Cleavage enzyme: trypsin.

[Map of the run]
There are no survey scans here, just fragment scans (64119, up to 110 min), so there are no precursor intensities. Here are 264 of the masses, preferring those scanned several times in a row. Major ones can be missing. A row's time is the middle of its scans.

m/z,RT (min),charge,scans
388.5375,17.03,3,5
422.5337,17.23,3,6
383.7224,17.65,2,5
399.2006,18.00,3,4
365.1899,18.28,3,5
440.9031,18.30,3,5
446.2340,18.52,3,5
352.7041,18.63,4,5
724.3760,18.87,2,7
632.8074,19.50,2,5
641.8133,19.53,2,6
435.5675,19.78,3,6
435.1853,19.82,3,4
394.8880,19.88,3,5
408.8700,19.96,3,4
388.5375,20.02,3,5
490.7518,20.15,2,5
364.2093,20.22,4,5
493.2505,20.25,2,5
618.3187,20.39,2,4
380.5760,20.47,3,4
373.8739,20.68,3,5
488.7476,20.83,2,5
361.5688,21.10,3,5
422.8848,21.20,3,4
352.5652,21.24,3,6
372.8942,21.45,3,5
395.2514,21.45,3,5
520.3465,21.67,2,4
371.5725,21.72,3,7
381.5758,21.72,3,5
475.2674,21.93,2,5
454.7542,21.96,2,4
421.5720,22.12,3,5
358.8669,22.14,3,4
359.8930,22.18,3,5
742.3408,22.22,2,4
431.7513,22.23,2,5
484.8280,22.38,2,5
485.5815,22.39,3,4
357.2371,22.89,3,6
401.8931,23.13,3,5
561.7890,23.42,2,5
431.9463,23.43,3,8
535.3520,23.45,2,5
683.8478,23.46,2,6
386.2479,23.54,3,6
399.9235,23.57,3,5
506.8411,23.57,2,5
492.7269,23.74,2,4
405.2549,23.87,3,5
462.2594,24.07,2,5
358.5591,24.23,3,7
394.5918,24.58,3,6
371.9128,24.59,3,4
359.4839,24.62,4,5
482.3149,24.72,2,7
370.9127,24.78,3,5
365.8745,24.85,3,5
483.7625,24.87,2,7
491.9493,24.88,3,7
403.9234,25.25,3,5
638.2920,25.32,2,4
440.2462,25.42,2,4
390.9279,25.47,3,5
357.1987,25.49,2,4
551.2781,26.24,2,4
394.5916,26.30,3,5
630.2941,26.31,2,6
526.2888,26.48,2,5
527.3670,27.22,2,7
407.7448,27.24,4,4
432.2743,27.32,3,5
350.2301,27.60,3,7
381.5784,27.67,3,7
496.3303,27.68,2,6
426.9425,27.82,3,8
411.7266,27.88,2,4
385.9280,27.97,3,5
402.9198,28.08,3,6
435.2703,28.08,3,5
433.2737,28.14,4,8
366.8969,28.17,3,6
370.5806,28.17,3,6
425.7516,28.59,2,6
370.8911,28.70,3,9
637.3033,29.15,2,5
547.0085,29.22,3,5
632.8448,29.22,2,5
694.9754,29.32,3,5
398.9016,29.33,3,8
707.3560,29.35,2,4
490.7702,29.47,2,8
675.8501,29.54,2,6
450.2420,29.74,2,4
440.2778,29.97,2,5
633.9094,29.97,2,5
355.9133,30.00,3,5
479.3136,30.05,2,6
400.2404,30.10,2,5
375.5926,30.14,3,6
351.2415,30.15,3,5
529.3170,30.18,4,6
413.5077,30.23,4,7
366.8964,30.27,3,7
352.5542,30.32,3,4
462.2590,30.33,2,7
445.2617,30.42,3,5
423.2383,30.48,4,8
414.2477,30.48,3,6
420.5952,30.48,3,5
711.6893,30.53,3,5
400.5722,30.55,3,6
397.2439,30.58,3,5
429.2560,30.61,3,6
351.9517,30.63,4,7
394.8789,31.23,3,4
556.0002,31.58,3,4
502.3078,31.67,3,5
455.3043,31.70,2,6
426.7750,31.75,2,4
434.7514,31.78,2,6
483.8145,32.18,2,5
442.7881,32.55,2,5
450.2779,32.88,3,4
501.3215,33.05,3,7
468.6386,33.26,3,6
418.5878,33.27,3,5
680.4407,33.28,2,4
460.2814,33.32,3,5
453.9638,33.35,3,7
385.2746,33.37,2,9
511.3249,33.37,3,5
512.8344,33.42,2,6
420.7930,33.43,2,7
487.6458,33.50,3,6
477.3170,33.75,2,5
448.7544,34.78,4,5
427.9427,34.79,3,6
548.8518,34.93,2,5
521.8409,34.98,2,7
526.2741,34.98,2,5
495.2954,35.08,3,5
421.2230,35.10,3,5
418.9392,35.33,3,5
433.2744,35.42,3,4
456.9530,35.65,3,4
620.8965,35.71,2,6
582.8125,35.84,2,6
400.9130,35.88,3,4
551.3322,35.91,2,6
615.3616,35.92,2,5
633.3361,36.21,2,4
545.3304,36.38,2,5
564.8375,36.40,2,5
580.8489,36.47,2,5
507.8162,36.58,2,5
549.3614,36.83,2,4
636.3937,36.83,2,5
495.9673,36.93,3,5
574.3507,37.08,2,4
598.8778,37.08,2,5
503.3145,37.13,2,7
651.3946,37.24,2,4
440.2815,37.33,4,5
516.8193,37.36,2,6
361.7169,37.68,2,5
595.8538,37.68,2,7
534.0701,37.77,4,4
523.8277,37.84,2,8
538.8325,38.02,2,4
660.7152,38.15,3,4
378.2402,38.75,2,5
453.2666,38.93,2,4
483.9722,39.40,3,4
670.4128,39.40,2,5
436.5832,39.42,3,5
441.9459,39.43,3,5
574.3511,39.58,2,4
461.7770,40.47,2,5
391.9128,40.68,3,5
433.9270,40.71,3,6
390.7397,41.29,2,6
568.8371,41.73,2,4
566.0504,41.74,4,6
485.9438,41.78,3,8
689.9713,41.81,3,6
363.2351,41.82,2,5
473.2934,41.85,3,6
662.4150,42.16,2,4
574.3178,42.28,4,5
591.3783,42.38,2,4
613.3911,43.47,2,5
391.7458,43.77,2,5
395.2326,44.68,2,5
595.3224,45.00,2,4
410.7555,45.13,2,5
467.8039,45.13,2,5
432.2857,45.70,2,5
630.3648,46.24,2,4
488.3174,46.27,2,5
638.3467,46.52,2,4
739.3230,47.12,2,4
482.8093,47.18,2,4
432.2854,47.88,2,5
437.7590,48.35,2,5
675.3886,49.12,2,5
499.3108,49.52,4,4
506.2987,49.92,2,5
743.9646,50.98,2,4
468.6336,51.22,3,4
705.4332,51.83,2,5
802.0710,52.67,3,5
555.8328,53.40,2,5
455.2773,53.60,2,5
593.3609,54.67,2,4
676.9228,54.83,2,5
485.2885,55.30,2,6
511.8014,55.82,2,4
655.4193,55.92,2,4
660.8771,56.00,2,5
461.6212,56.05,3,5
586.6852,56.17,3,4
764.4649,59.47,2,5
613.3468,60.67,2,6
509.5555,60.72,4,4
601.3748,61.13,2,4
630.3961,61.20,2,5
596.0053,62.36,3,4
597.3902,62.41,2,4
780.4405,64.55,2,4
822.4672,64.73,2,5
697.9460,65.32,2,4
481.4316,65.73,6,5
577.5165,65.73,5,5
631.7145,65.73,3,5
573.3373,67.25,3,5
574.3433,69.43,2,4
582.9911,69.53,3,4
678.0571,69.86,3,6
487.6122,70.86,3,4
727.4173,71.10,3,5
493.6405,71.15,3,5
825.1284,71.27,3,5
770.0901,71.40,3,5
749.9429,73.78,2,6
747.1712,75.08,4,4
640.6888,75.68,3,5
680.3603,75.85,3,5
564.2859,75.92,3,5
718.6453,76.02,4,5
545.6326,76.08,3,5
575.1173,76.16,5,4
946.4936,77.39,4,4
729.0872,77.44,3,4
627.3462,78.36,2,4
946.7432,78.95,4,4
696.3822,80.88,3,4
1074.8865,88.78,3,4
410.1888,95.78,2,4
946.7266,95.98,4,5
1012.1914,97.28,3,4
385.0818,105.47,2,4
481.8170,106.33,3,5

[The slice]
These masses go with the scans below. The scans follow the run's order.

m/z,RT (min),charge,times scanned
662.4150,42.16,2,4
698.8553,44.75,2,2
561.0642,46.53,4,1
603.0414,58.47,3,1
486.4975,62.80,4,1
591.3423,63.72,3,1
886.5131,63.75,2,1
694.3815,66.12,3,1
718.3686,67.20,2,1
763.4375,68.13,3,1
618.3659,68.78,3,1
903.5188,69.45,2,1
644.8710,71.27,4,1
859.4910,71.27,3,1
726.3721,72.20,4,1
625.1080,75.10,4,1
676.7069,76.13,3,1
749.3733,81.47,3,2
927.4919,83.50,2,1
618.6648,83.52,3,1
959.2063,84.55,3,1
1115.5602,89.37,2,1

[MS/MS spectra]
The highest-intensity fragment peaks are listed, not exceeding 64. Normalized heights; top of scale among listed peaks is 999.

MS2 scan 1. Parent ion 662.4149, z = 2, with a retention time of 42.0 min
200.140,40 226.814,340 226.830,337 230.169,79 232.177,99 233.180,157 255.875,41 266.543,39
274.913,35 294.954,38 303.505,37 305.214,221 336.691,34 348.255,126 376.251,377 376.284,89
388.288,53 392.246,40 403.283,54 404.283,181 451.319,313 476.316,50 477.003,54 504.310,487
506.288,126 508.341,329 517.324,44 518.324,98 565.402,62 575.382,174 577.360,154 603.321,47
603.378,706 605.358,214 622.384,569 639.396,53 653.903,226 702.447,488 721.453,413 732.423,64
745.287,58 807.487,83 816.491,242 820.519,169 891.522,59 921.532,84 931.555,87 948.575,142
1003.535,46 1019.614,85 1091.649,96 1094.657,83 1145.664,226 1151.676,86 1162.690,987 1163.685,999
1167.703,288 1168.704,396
Assigned peaks: 305.214 is intact tag, 348.255 is a1, 376.251 is b1, 451.319 is y1, 476.316 is a2, 504.310 is b2, 508.341 is y2, 575.382 is a3, 603.378 is b3, 605.358 is y3-17, 622.384 is y3, 653.903 is p-17^2+, 702.447 is b4, 721.453 is y4, 816.491 is b5, 820.519 is y5, 931.555 is y6-17, 948.575 is y6
Proposed sequence: (+304.21)-AQVVNGK(+304.21)
Est. probability: 0.99

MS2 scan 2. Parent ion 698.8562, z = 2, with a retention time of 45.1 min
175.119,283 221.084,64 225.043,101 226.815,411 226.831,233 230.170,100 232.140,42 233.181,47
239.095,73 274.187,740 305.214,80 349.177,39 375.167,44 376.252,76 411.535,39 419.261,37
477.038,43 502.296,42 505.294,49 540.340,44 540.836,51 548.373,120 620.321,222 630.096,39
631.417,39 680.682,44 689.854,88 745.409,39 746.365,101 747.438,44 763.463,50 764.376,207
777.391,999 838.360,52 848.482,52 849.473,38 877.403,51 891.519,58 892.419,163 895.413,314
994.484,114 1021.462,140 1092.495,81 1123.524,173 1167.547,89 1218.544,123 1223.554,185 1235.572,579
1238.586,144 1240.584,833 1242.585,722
Assigned peaks: 175.119 is y1, 274.187 is y2, 305.214 is intact tag, 375.167 is internal GSMV, 376.252 is b1, 502.296 is y4, 505.294 is b2, 620.321 is b3, 689.854 is p-18^2+, 746.365 is b5-18, 764.376 is b5, 777.391 is y7, 877.403 is b6-18, 892.419 is y8, 895.413 is b6, 994.484 is b7, 1021.462 is y9, 1123.524 is b8
Proposed sequence: (+304.21)-AEDGSMVEVR
Est. probability: 0.99

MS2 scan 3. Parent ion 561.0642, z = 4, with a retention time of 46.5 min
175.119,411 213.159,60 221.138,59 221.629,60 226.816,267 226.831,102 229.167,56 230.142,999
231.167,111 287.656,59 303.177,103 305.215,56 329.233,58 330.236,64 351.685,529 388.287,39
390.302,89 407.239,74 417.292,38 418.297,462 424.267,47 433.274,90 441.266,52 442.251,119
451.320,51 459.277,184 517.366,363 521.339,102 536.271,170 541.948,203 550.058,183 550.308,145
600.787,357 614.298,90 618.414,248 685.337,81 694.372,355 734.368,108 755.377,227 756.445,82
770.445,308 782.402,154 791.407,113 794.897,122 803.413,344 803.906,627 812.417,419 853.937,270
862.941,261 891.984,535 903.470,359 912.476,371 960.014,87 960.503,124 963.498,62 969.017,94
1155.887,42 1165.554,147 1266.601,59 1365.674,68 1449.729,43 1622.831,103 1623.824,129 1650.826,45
Assigned peaks: 175.119 is y1, 221.629 is y3-17^2+, 230.142 is y3^2+, 287.656 is y4^2+, 305.215 is intact tag, 351.685 is y6^2+, 390.302 is a1, 418.297 is b1, 424.267 is internal PGIR, 441.266 is y3-18, 442.251 is y3-17, 459.277 is y3, 517.366 is b2, 521.339 is b7^2+, 541.948 is y15^3+, 600.787 is y11^2+, 614.298 is y5-17, 618.414 is b3, 685.337 is y6-17, 755.377 is y14-17^2+, 770.445 is b12^2+, 803.413 is y15-18^2+, 803.906 is y15-17^2+, 812.417 is y15^2+, 853.937 is y16-18^2+, 862.941 is y16^2+, 891.984 is b15^2+, 903.470 is y17-18^2+, 912.476 is y17^2+, 1623.824 is y15
Proposed sequence: (+304.21)-LVTPGIRPQGSEAGDQRR
Est. probability: 0.90

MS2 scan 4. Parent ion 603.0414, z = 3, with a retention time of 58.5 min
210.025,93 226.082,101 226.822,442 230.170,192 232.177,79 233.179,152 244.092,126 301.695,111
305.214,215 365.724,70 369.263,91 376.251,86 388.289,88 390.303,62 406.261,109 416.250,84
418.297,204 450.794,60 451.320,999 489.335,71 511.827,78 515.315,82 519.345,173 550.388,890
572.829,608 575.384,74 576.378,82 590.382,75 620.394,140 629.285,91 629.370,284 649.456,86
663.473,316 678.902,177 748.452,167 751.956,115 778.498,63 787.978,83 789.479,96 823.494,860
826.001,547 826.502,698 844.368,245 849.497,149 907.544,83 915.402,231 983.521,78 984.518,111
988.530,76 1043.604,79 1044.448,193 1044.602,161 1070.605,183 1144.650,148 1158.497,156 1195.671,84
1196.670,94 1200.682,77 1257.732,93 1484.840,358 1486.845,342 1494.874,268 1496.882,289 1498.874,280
Assigned peaks: 305.214 is intact tag, 369.263 is b1^2+, 450.794 is b2^2+, 451.320 is y1, 515.315 is b3^2+, 550.388 is y2, 572.829 is b4^2+, 629.370 is b5^2+, 663.473 is y3, 678.902 is b6^2+, 778.498 is y4, 907.544 is y5, 1070.605 is y6, 1144.650 is b4, 1257.732 is b5
Proposed sequence: (+304.21)-K(+304.21)YEDLVK(+304.21)
Est. probability: 0.99

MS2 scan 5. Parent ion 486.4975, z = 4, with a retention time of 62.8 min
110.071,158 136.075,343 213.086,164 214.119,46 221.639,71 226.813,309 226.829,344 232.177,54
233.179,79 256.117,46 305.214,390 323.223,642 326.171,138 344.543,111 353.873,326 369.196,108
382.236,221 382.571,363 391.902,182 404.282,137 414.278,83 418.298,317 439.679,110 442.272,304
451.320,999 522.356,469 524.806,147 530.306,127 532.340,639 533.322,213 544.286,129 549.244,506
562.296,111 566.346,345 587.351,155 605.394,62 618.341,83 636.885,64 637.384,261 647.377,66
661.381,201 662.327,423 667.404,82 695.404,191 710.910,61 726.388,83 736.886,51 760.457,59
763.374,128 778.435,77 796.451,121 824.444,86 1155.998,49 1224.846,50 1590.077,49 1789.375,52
Assigned peaks: 136.075 is imm Y, 305.214 is intact tag, 404.282 is b1, 451.320 is y1, 533.322 is b2, 566.346 is y2
Proposed sequence: (+304.21)-VENM(+15.99)EQYYDK(+304.21)
Est. probability: 0.65

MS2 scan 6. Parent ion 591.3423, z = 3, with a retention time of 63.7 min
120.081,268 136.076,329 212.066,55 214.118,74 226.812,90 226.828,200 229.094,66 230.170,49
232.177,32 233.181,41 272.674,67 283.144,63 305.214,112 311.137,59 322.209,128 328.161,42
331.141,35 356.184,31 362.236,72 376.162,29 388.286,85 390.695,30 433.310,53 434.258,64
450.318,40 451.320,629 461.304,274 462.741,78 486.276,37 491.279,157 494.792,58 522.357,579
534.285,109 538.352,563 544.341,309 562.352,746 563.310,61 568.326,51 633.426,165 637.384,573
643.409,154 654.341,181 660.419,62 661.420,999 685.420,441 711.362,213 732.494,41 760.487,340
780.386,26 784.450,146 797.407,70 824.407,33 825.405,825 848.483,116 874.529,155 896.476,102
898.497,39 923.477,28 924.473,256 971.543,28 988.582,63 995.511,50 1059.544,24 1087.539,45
Assigned peaks: 120.081 is imm F, 214.118 is internal VN, 229.094 is internal NN, 305.214 is intact tag, 328.161 is internal VNN, 362.236 is b1, 376.162 is internal NNF, 433.310 is a2, 451.320 is y1, 461.304 is b2, 522.357 is y2, 544.341 is b3-18, 562.352 is b3, 633.426 is a4, 637.384 is y3, 643.409 is b4-18, 661.420 is b4, 732.494 is a5, 760.487 is b5, 784.450 is y4, 874.529 is b6, 898.497 is y5, 971.543 is b7-17, 988.582 is b7, 995.511 is y6-17
Proposed sequence: (+304.21)-GVTVVNNFDAK(+304.21)
Est. probability: 0.99

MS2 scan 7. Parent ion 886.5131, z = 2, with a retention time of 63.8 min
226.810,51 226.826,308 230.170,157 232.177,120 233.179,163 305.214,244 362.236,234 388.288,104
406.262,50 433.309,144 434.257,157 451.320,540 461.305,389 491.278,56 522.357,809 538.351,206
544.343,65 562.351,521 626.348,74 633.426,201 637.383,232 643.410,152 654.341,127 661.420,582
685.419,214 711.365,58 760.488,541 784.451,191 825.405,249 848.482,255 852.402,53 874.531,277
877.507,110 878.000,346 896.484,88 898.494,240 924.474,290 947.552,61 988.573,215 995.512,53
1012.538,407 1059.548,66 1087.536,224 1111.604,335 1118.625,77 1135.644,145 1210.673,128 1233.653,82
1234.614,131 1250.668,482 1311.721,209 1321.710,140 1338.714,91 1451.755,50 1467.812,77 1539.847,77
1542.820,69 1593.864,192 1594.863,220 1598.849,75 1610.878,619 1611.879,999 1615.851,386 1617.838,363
The same neutral mass as scan 6, at another charge and at about the same time. Recurring here: scan 6's b5, b6, b7, y1, y2, y3, y4 and y5.
Assigned peaks: 305.214 is intact tag, 362.236 is b1, 433.309 is a2, 451.320 is y1, 461.305 is b2, 522.357 is y2, 544.343 is b3-18, 562.351 is b3, 633.426 is a4, 637.383 is y3, 643.410 is b4-18, 661.420 is b4, 760.488 is b5, 784.451 is y4, 874.531 is b6, 877.507 is p-18^2+, 878.000 is p-17^2+, 898.494 is y5, 988.573 is b7, 995.512 is y6-17, 1012.538 is y6, 1111.604 is y7, 1118.625 is b8-17, 1135.644 is b8, 1210.673 is y8, 1233.653 is b9-17, 1250.668 is b9, 1311.721 is y9, 1321.710 is b10
Proposed sequence: (+304.21)-GVTVVNNFDAK(+304.21)
Est. probability: 0.99
Probably mixed in: (+304.21)-EGYGNVYFSK(+304.21) (2+, m/z 886.48): 491.278 is b2, 538.351 is y2, 654.341 is b3, 685.419 is y3, 711.365 is b4, 825.405 is b5, 848.482 is y4, 924.474 is b6, 947.552 is y5, 1087.536 is b7, 1234.614 is b8

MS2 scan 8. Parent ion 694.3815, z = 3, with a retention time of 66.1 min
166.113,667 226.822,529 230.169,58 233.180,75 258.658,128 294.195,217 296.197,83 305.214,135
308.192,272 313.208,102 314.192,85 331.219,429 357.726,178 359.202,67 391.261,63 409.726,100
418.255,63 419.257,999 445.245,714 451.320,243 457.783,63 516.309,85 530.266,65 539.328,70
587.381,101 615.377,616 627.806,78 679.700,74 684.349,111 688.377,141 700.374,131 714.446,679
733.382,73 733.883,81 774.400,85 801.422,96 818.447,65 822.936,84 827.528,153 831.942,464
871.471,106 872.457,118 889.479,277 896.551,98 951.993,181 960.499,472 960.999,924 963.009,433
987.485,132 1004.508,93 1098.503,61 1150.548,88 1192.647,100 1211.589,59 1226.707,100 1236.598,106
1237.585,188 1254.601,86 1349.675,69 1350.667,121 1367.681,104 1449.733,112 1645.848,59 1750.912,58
Assigned peaks: 166.113 is y2^2+, 296.197 is internal PVV, 305.214 is intact tag, 313.208 is y2-18, 314.192 is y2-17, 331.219 is y2, 359.202 is y6^2+, 391.261 is a1, 409.726 is y7^2+, 419.257 is b1, 445.245 is y8^2+, 516.309 is b2, 530.266 is y4-17, 587.381 is a3, 615.377 is b3, 627.806 is y11^2+, 684.349 is y12^2+, 688.377 is p-18^3+, 700.374 is y6-17, 714.446 is b4, 733.883 is y13^2+, 801.422 is y7-17, 818.447 is y7, 822.936 is y15-18^2+, 827.528 is b5, 831.942 is y15^2+, 871.471 is y8-18, 872.457 is y8-17, 889.479 is y8, 896.551 is b6-18, 987.485 is y9-17, 1004.508 is y9, 1150.548 is y10-17, 1192.647 is b8, 1236.598 is y11-18, 1237.585 is y11-17, 1254.601 is y11, 1349.675 is y12-18, 1350.667 is y12-17, 1367.681 is y12, 1449.733 is y13-17, 1645.848 is y15-17, 1750.912 is b14
Proposed sequence: (+304.21)-NPVVLSYDATGLTDRR
Est. probability: 0.99

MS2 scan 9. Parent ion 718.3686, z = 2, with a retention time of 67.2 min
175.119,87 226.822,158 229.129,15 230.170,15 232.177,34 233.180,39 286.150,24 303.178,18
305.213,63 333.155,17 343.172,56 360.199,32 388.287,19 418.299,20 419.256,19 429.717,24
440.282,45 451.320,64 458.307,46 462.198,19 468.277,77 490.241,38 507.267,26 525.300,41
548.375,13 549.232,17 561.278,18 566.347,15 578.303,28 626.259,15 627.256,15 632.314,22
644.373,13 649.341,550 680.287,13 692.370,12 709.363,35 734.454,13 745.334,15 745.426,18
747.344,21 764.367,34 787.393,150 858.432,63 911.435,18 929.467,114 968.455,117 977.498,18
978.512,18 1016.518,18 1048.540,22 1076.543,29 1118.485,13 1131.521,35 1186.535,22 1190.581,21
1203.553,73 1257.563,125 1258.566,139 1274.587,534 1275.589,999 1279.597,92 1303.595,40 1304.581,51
Assigned peaks: 175.119 is y1, 229.129 is y2-17, 286.150 is y3-17, 303.178 is y3, 305.213 is intact tag, 333.155 is internal AFGG, 343.172 is y4-17, 360.199 is y4, 440.282 is a1, 468.277 is b1, 490.241 is y5-17, 507.267 is y5, 525.300 is b2, 561.278 is y6-17, 578.303 is y6, 632.314 is y7-17, 644.373 is a3, 649.341 is y7, 709.363 is p-18^2+, 747.344 is y8-17, 764.367 is y8, 787.393 is b4, 858.432 is b5, 911.435 is y9, 929.467 is b6, 968.455 is y10, 1048.540 is a7, 1076.543 is b7, 1190.581 is b9
Proposed sequence: (+304.21)-YGFDAAFGGAR
Est. probability: 0.99

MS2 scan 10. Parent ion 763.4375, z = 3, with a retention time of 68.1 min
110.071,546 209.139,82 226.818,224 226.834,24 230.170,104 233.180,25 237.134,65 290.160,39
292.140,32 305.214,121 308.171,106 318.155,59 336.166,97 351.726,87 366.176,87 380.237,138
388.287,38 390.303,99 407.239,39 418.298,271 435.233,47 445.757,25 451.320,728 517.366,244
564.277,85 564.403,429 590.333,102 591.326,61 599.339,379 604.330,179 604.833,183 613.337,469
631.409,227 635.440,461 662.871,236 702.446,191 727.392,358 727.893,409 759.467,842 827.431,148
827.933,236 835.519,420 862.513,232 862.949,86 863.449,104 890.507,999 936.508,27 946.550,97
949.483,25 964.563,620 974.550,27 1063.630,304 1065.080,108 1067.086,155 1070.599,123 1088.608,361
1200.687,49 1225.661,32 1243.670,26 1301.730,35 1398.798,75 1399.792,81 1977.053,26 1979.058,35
Assigned peaks: 110.071 is imm H, 209.139 is internal HV-28, 237.134 is internal HV, 305.214 is intact tag, 318.155 is internal PTH-18, 336.166 is internal PTH, 366.176 is internal HVE, 390.303 is a1, 418.298 is b1, 435.233 is internal PTHV, 451.320 is y1, 517.366 is b2, 564.277 is internal PTHVE, 564.403 is y2, 604.330 is b9-18^2+, 604.833 is b9-18^2+ 13C, 613.337 is b9^2+, 631.409 is b3, 635.440 is y3, 662.871 is b10^2+, 702.446 is b4, 727.392 is b11^2+, 727.893 is b11^2+ 13C, 759.467 is b5, 827.431 is b13^2+, 827.933 is b13^2+ 13C, 835.519 is y5, 862.513 is a6, 862.949 is b14^2+, 863.449 is b14^2+ 13C, 890.507 is b6, 946.550 is y6-18, 964.563 is y6, 1063.630 is y7, 1070.599 is b8-18, 1088.608 is b8, 1200.687 is y8, 1225.661 is b9, 1301.730 is y9, 1398.798 is y10, 1399.792 is y10 13C
Proposed sequence: (+304.21)-LVNAGMPTHVEAEALK(+304.21)
Est. probability: 0.99

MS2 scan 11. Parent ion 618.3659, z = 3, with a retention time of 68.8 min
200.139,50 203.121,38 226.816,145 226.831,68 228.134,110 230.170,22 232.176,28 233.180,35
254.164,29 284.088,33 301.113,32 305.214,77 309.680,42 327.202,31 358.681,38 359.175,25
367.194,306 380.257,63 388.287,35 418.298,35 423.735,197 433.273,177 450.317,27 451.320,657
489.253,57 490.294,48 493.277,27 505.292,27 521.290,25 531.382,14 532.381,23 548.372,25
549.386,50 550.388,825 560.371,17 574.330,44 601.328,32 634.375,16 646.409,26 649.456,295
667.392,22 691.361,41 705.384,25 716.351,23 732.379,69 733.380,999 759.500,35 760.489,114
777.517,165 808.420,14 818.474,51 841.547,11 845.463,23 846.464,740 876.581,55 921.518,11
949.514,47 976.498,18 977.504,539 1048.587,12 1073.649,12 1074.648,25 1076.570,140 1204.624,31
Assigned peaks: 200.139 is internal VQ-28, 228.134 is internal VQ, 301.113 is internal GQD, 305.214 is intact tag, 327.202 is internal VQV, 359.175 is internal MVQ, 433.273 is b1, 451.320 is y1, 490.294 is b2, 532.381 is y2-18, 550.388 is y2, 601.328 is b3-17, 649.456 is y3, 705.384 is a4, 716.351 is b4-17, 733.380 is b4, 759.500 is y4-18, 760.489 is y4-17, 777.517 is y4, 818.474 is a5, 846.464 is b5, 876.581 is y5, 949.514 is a6, 977.504 is b6, 1076.570 is b7, 1204.624 is b8
Proposed sequence: (+304.21)-QGQDLMVQVVK(+304.21)
Est. probability: 0.99

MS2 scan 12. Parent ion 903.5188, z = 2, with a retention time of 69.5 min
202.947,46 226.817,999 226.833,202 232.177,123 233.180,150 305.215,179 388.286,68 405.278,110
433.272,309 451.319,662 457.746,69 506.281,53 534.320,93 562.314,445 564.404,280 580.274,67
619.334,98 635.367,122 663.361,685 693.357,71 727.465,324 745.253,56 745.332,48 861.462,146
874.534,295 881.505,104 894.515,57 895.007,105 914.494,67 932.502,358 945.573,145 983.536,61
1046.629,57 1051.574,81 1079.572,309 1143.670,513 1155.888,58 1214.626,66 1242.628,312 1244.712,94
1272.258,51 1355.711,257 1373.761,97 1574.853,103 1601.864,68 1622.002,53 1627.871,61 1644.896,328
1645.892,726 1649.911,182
Assigned peaks: 305.215 is intact tag, 405.278 is a1, 433.272 is b1, 451.319 is y1, 534.320 is a2, 562.314 is b2, 564.404 is y2, 580.274 is internal PTAFY, 635.367 is a3, 663.361 is b3, 693.357 is internal PTAFYI, 727.465 is y3, 861.462 is b5, 874.534 is y4, 894.515 is p-18^2+, 895.007 is p-17^2+, 914.494 is b6-18, 932.502 is b6, 945.573 is y5, 1051.574 is a7, 1079.572 is b7, 1143.670 is y7, 1242.628 is b8, 1244.712 is y8, 1355.711 is b9, 1373.761 is y9
Proposed sequence: (+304.21)-QETPTAFYIK(+304.21)
Est. probability: 0.99

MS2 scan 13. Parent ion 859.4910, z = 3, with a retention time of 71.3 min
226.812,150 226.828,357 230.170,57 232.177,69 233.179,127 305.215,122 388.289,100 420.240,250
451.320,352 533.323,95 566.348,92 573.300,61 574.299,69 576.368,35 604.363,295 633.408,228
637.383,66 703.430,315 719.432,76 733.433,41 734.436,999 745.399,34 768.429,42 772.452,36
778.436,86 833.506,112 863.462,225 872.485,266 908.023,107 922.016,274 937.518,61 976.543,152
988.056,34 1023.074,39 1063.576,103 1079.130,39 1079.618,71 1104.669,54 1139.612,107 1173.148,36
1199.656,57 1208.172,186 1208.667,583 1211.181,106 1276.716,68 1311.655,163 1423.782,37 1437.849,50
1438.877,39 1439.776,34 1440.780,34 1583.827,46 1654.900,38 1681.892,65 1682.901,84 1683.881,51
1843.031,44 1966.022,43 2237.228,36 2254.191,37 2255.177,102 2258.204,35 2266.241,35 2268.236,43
Assigned peaks: 305.215 is intact tag, 420.240 is b1, 451.320 is y1, 533.323 is b2, 566.348 is y2, 576.368 is a3, 604.363 is b3, 633.408 is y6^2+, 637.383 is y3, 703.430 is b4, 719.432 is y8^2+, 734.436 is y4, 833.506 is y5, 863.462 is b5, 872.485 is b10^2+, 922.016 is b11^2+, 937.518 is y11^2+, 976.543 is b6, 1063.576 is b14^2+, 1139.612 is b7, 1311.655 is b9, 1437.849 is y8, 1843.031 is b11
Proposed sequence: (+304.21)-DLAVC(+57.02)IYGDK(+304.21)VPADK(+304.21)
Est. probability: 0.99

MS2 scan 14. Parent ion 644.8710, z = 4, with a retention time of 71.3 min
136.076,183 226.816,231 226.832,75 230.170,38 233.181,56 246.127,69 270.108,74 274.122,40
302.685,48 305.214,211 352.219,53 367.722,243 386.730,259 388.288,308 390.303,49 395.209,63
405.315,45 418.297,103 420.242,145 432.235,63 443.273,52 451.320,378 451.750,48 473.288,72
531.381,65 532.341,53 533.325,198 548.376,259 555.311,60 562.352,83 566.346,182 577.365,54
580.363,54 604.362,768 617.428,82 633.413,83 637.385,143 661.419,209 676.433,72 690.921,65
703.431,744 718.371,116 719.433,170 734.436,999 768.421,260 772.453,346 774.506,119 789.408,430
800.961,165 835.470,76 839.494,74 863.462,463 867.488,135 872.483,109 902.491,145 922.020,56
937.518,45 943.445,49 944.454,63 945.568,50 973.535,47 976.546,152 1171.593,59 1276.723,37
Same neutral mass as scan 13, at another charge and at about the same time. The peaks in common include that scan's b11^2+, y1, y2, y3, y4, y6^2+, y8^2+ and y11^2+.
Assigned peaks: 136.076 is imm Y, 246.127 is internal C(+57.02)I-28, 274.122 is internal C(+57.02)I, 305.214 is intact tag, 367.722 is y4^2+, 420.242 is b1, 451.320 is y1, 533.325 is b2, 566.346 is y2, 604.362 is b3, 633.413 is y6^2+, 637.385 is y3, 690.921 is y7^2+, 703.431 is b4, 719.433 is y8^2+, 734.436 is y4, 768.421 is internal YGDK(+304.21), 800.961 is y9^2+, 835.470 is a5, 863.462 is b5, 872.483 is b10^2+, 922.020 is b11^2+, 937.518 is y11^2+, 976.546 is b6
Proposed sequence: (+304.21)-DLAVC(+57.02)IYGDK(+304.21)VPADK(+304.21)
Est. probability: 0.99

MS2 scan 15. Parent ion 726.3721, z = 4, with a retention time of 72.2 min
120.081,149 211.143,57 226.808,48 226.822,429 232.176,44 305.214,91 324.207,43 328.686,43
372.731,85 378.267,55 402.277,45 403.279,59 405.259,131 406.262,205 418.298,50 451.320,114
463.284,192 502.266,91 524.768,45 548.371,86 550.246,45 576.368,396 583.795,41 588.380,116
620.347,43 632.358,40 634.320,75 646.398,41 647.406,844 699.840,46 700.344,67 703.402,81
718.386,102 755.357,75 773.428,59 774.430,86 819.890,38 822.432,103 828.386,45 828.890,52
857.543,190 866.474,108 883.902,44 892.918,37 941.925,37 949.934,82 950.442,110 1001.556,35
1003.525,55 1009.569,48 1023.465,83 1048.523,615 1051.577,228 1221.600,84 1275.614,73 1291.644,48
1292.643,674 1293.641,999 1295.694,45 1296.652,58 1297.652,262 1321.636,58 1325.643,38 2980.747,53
Assigned peaks: 120.081 is imm F, 305.214 is intact tag, 378.267 is a1, 406.262 is b1, 463.284 is b2, 502.266 is y5^2+, 548.371 is a3, 576.368 is b3, 583.795 is y6^2+, 588.380 is y2, 634.320 is y7^2+, 647.406 is b4, 699.840 is y8^2+, 700.344 is y8^2+ 13C, 703.402 is y3, 755.357 is y9-17^2+, 819.890 is y10-17^2+, 828.386 is y10^2+, 828.890 is y10^2+ 13C, 857.543 is b6, 866.474 is y4, 883.902 is y11-18^2+, 892.918 is y11^2+, 949.934 is y12^2+, 950.442 is y12^2+ 13C, 1003.525 is y5, 1023.465 is y13^2+
Proposed sequence: (+304.21)-TGIAPLFNEEQMTYHYDK(+304.21)H
Est. probability: 0.99

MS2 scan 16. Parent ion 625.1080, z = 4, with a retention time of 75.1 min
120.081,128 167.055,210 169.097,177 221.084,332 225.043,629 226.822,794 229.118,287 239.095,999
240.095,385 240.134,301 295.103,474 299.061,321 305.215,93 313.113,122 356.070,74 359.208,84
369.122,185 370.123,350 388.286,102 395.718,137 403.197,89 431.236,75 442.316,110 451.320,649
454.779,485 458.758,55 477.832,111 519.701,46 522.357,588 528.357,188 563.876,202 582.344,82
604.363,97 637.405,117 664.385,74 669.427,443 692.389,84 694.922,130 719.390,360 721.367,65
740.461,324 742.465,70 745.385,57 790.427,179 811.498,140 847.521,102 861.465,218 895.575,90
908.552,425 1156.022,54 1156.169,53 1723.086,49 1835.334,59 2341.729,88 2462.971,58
Assigned peaks: 120.081 is imm F, 305.215 is intact tag, 442.316 is y2^2+, 451.320 is y1, 477.832 is y3^2+, 528.357 is y4^2+, 563.876 is y5^2+, 604.363 is b3, 637.405 is y6^2+, 694.922 is y7^2+, 719.390 is b4, 790.427 is b5, 861.465 is b6
Proposed sequence: (+304.21)-EGIDAATFDFATAK(+304.21)K(+304.21)
Est. probability: 0.99

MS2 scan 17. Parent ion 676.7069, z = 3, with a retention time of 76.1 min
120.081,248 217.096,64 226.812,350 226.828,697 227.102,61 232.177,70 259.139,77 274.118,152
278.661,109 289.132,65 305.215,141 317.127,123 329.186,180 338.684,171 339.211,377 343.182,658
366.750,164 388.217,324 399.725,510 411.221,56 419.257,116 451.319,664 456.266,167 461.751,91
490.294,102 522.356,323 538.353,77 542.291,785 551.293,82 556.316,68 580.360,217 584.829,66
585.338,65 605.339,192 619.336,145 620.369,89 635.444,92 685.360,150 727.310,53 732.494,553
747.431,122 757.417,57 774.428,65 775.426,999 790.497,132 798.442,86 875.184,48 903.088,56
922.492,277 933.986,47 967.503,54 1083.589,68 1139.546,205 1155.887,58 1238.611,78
Assigned peaks: 120.081 is imm F, 305.215 is intact tag, 317.127 is internal C(+57.02)GV, 339.211 is y3^2+, 419.257 is b2, 451.319 is y1, 490.294 is b3, 580.360 is y2, 619.336 is b4, 747.431 is a6, 757.417 is b6-18, 775.426 is b6, 790.497 is y4, 922.492 is b7, 1139.546 is b9, 1238.611 is b10
Proposed sequence: (+304.21)-GGAEGVFC(+57.02)GVLPEK(+304.21)
Est. probability: 0.99
Probably mixed in: (+304.21)-NHEIIGDIVPLAK(+304.21) (3+, m/z 676.41): 522.356 is y2, 556.316 is b2, 635.444 is y3, 685.360 is b3, 732.494 is y4, 798.442 is b4

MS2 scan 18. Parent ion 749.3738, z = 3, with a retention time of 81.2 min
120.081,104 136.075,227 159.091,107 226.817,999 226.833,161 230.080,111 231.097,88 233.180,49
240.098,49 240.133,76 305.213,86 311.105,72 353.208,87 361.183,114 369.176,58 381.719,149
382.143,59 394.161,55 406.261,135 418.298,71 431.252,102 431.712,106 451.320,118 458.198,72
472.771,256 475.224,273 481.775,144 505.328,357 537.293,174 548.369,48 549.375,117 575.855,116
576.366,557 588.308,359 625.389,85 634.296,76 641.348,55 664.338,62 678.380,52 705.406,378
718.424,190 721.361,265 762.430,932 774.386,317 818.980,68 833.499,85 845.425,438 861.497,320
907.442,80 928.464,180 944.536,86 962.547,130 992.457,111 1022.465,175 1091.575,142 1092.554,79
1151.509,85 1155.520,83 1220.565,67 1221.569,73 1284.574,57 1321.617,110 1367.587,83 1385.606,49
Assigned peaks: 136.075 is imm Y, 159.091 is imm W, 231.097 is internal TE, 305.213 is intact tag, 311.105 is internal YM(+15.99), 361.183 is y3, 382.143 is internal YM(+15.99)A, 394.161 is internal TEY, 406.261 is b1, 458.198 is y4-17, 475.224 is y4, 505.328 is b2, 548.369 is a3, 576.366 is b3, 588.308 is y5, 705.406 is b4, 762.430 is b5, 774.386 is y6, 833.499 is a6, 845.425 is y7, 861.497 is b6, 928.464 is y8-64, 944.536 is b7-18, 962.547 is b7, 992.457 is y8, 1155.520 is y9, 1220.565 is y10-64, 1221.569 is y10-64 13C, 1284.574 is y10, 1321.617 is y11-64, 1385.606 is y11
Proposed sequence: (+304.21)-TVAEGVTEYM(+15.99)AWLNRDA
Est. probability: 0.99

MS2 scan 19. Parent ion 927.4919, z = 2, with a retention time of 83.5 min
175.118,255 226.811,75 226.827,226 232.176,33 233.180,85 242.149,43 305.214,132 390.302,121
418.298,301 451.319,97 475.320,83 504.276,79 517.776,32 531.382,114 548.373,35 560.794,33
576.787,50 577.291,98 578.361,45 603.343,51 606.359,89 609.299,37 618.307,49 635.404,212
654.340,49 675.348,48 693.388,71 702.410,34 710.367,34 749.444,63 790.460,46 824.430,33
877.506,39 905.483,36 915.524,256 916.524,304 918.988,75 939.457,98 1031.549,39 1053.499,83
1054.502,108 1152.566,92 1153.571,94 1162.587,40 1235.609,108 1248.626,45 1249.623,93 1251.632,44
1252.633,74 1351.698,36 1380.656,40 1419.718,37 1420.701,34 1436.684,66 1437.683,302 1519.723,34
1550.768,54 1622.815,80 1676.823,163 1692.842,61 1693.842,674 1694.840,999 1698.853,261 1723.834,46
Assigned peaks: 175.118 is y1, 305.214 is intact tag, 390.302 is a1, 418.298 is b1, 475.320 is b2, 504.276 is y4, 578.361 is a3, 603.343 is y5, 606.359 is b3, 693.388 is b4, 702.410 is y6, 824.430 is b5, 915.524 is y8, 939.457 is b6, 1053.499 is b7, 1054.502 is b7 13C, 1152.566 is b8, 1153.571 is b8 13C, 1248.626 is y11, 1251.632 is b9, 1436.684 is y13
Proposed sequence: (+304.21)-LGMSMDNVVVTLDR
Est. probability: 0.99

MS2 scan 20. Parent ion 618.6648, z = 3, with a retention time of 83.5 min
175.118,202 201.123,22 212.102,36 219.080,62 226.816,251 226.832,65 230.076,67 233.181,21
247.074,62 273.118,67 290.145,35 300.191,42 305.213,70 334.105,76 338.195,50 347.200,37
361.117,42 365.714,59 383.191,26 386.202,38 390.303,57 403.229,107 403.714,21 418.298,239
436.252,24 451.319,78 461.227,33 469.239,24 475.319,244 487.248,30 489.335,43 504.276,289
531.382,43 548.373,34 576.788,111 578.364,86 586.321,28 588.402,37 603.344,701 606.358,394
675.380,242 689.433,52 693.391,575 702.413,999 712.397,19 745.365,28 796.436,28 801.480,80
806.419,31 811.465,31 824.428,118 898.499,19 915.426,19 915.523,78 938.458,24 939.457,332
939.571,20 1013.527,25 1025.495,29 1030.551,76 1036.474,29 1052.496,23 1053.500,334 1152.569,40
The same neutral mass as scan 19, at another charge and at about the same time. Shared peaks include that scan's b6, b7, b8, y1, y4, y5, y6 and y8.
Assigned peaks: 175.118 is y1, 201.123 is internal VT, 219.080 is internal MS, 230.076 is internal DN, 247.074 is internal MD, 273.118 is y2-17, 290.145 is y2, 300.191 is internal VVT, 305.213 is intact tag, 334.105 is internal SMD, 361.117 is internal MDN, 386.202 is y3-17, 390.303 is a1, 403.229 is y3, 418.298 is b1, 475.319 is b2, 487.248 is y4-17, 504.276 is y4, 578.364 is a3, 586.321 is y5-17, 603.344 is y5, 606.358 is b3, 675.380 is b4-18, 693.391 is b4, 702.413 is y6, 796.436 is a5, 801.480 is y7, 806.419 is b5-18, 824.428 is b5, 898.499 is y8-17, 915.523 is y8, 939.457 is b6, 1013.527 is y9-17, 1030.551 is y9, 1036.474 is b7-17, 1053.500 is b7, 1152.569 is b8
Proposed sequence: (+304.21)-LGMSMDNVVVTLDR
Est. probability: 0.99

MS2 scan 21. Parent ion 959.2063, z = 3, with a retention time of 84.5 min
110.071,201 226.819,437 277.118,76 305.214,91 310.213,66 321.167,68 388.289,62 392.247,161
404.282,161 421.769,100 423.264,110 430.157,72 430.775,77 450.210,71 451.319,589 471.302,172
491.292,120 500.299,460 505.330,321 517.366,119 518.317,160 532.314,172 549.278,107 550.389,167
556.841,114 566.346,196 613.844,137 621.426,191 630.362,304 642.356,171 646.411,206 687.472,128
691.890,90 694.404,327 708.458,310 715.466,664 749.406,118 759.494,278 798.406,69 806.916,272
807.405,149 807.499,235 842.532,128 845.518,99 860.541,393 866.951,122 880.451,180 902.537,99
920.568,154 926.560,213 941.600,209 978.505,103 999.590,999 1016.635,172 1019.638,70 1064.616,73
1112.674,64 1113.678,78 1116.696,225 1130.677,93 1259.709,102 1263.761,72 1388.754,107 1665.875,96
Assigned peaks: 110.071 is imm H, 277.118 is internal EF, 305.214 is intact tag, 310.213 is internal VIP, 404.282 is b1, 423.264 is y5^2+, 430.157 is internal GNEE, 450.210 is internal PGHSA, 451.319 is y1, 491.292 is y7-18^2+, 500.299 is y7^2+, 517.366 is b2, 549.278 is internal PGHSAV, 550.389 is y2, 556.841 is y8^2+, 621.426 is y3, 646.411 is b3, 708.458 is y4, 759.494 is b4, 842.532 is b5-18, 845.518 is y5, 860.541 is b5, 902.537 is y6, 941.600 is b6-18, 999.590 is y7, 1016.635 is b7, 1112.674 is y8, 1113.678 is y8 13C, 1130.677 is b8, 1259.709 is b9, 1388.754 is b10
Proposed sequence: (+304.21)-VLELTVGNEEFEVIPGHSAVK(+304.21)
Est. probability: 0.99

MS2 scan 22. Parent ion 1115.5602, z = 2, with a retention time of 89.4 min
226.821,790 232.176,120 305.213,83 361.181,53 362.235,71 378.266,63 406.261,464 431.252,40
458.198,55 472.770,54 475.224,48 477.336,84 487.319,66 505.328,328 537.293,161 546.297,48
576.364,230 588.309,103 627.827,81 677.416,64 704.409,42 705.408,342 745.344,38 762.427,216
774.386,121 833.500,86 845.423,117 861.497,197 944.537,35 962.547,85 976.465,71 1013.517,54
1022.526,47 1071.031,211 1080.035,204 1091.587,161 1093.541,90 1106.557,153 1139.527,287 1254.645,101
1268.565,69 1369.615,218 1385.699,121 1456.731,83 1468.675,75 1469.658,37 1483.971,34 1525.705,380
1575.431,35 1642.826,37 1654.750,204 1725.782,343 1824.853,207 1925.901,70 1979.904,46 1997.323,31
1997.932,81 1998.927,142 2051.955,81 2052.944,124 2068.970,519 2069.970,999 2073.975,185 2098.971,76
Relative to scan 18, the neutral mass is about 15.99 Da lighter. Shared peaks include that scan's b5, b6, b7, y3, y4, y5, y6 and y7. Moved by the same mass: scan 18's y8 to 976.465, y9 to 1139.527, y10 to 1268.565, y11 to 1369.615.
Assigned peaks: 305.213 is intact tag, 361.181 is y3, 378.266 is a1, 406.261 is b1, 458.198 is y4-17, 475.224 is y4, 477.336 is a2, 487.319 is b2-18, 505.328 is b2, 576.364 is b3, 588.309 is y5, 677.416 is a4, 705.408 is b4, 762.427 is b5, 774.386 is y6, 833.500 is a6, 845.423 is y7, 861.497 is b6, 944.537 is b7-18, 962.547 is b7, 976.465 is y8, 1013.517 is b15^2+, 1071.031 is b16^2+, 1091.587 is b8, 1106.557 is p-18^2+, 1139.527 is y9, 1254.645 is b9, 1268.565 is y10, 1369.615 is y11, 1385.699 is b10, 1456.731 is b11, 1468.675 is y12, 1525.705 is y13, 1654.750 is y14, 1725.782 is y15, 1824.853 is y16
Proposed sequence: (+304.21)-TVAEGVTEYMAWLNRDA
Est. probability: 0.99

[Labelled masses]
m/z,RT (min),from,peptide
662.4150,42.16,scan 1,(+304.21)-AQVVNGK(+304.21)
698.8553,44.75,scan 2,(+304.21)-AEDGSMVEVR
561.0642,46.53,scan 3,(+304.21)-LVTPGIRPQGSEAGDQRR
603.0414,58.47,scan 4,(+304.21)-K(+304.21)YEDLVK(+304.21)
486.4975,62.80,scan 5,(+304.21)-VENM(+15.99)EQYYDK(+304.21) (uncertain)
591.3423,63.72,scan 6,(+304.21)-GVTVVNNFDAK(+304.21)
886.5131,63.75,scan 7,(+304.21)-GVTVVNNFDAK(+304.21)
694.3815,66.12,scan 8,(+304.21)-NPVVLSYDATGLTDRR
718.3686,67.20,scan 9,(+304.21)-YGFDAAFGGAR
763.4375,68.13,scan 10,(+304.21)-LVNAGMPTHVEAEALK(+304.21)
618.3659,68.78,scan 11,(+304.21)-QGQDLMVQVVK(+304.21)
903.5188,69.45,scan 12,(+304.21)-QETPTAFYIK(+304.21)
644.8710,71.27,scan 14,(+304.21)-DLAVC(+57.02)IYGDK(+304.21)VPADK(+304.21)
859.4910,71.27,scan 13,(+304.21)-DLAVC(+57.02)IYGDK(+304.21)VPADK(+304.21)
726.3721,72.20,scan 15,(+304.21)-TGIAPLFNEEQMTYHYDK(+304.21)H
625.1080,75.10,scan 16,(+304.21)-EGIDAATFDFATAK(+304.21)K(+304.21)
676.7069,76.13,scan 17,(+304.21)-GGAEGVFC(+57.02)GVLPEK(+304.21)
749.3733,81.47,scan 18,(+304.21)-TVAEGVTEYM(+15.99)AWLNRDA
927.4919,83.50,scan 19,(+304.21)-LGMSMDNVVVTLDR
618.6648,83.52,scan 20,(+304.21)-LGMSMDNVVVTLDR
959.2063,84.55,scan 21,(+304.21)-VLELTVGNEEFEVIPGHSAVK(+304.21)
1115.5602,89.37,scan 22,(+304.21)-TVAEGVTEYMAWLNRDA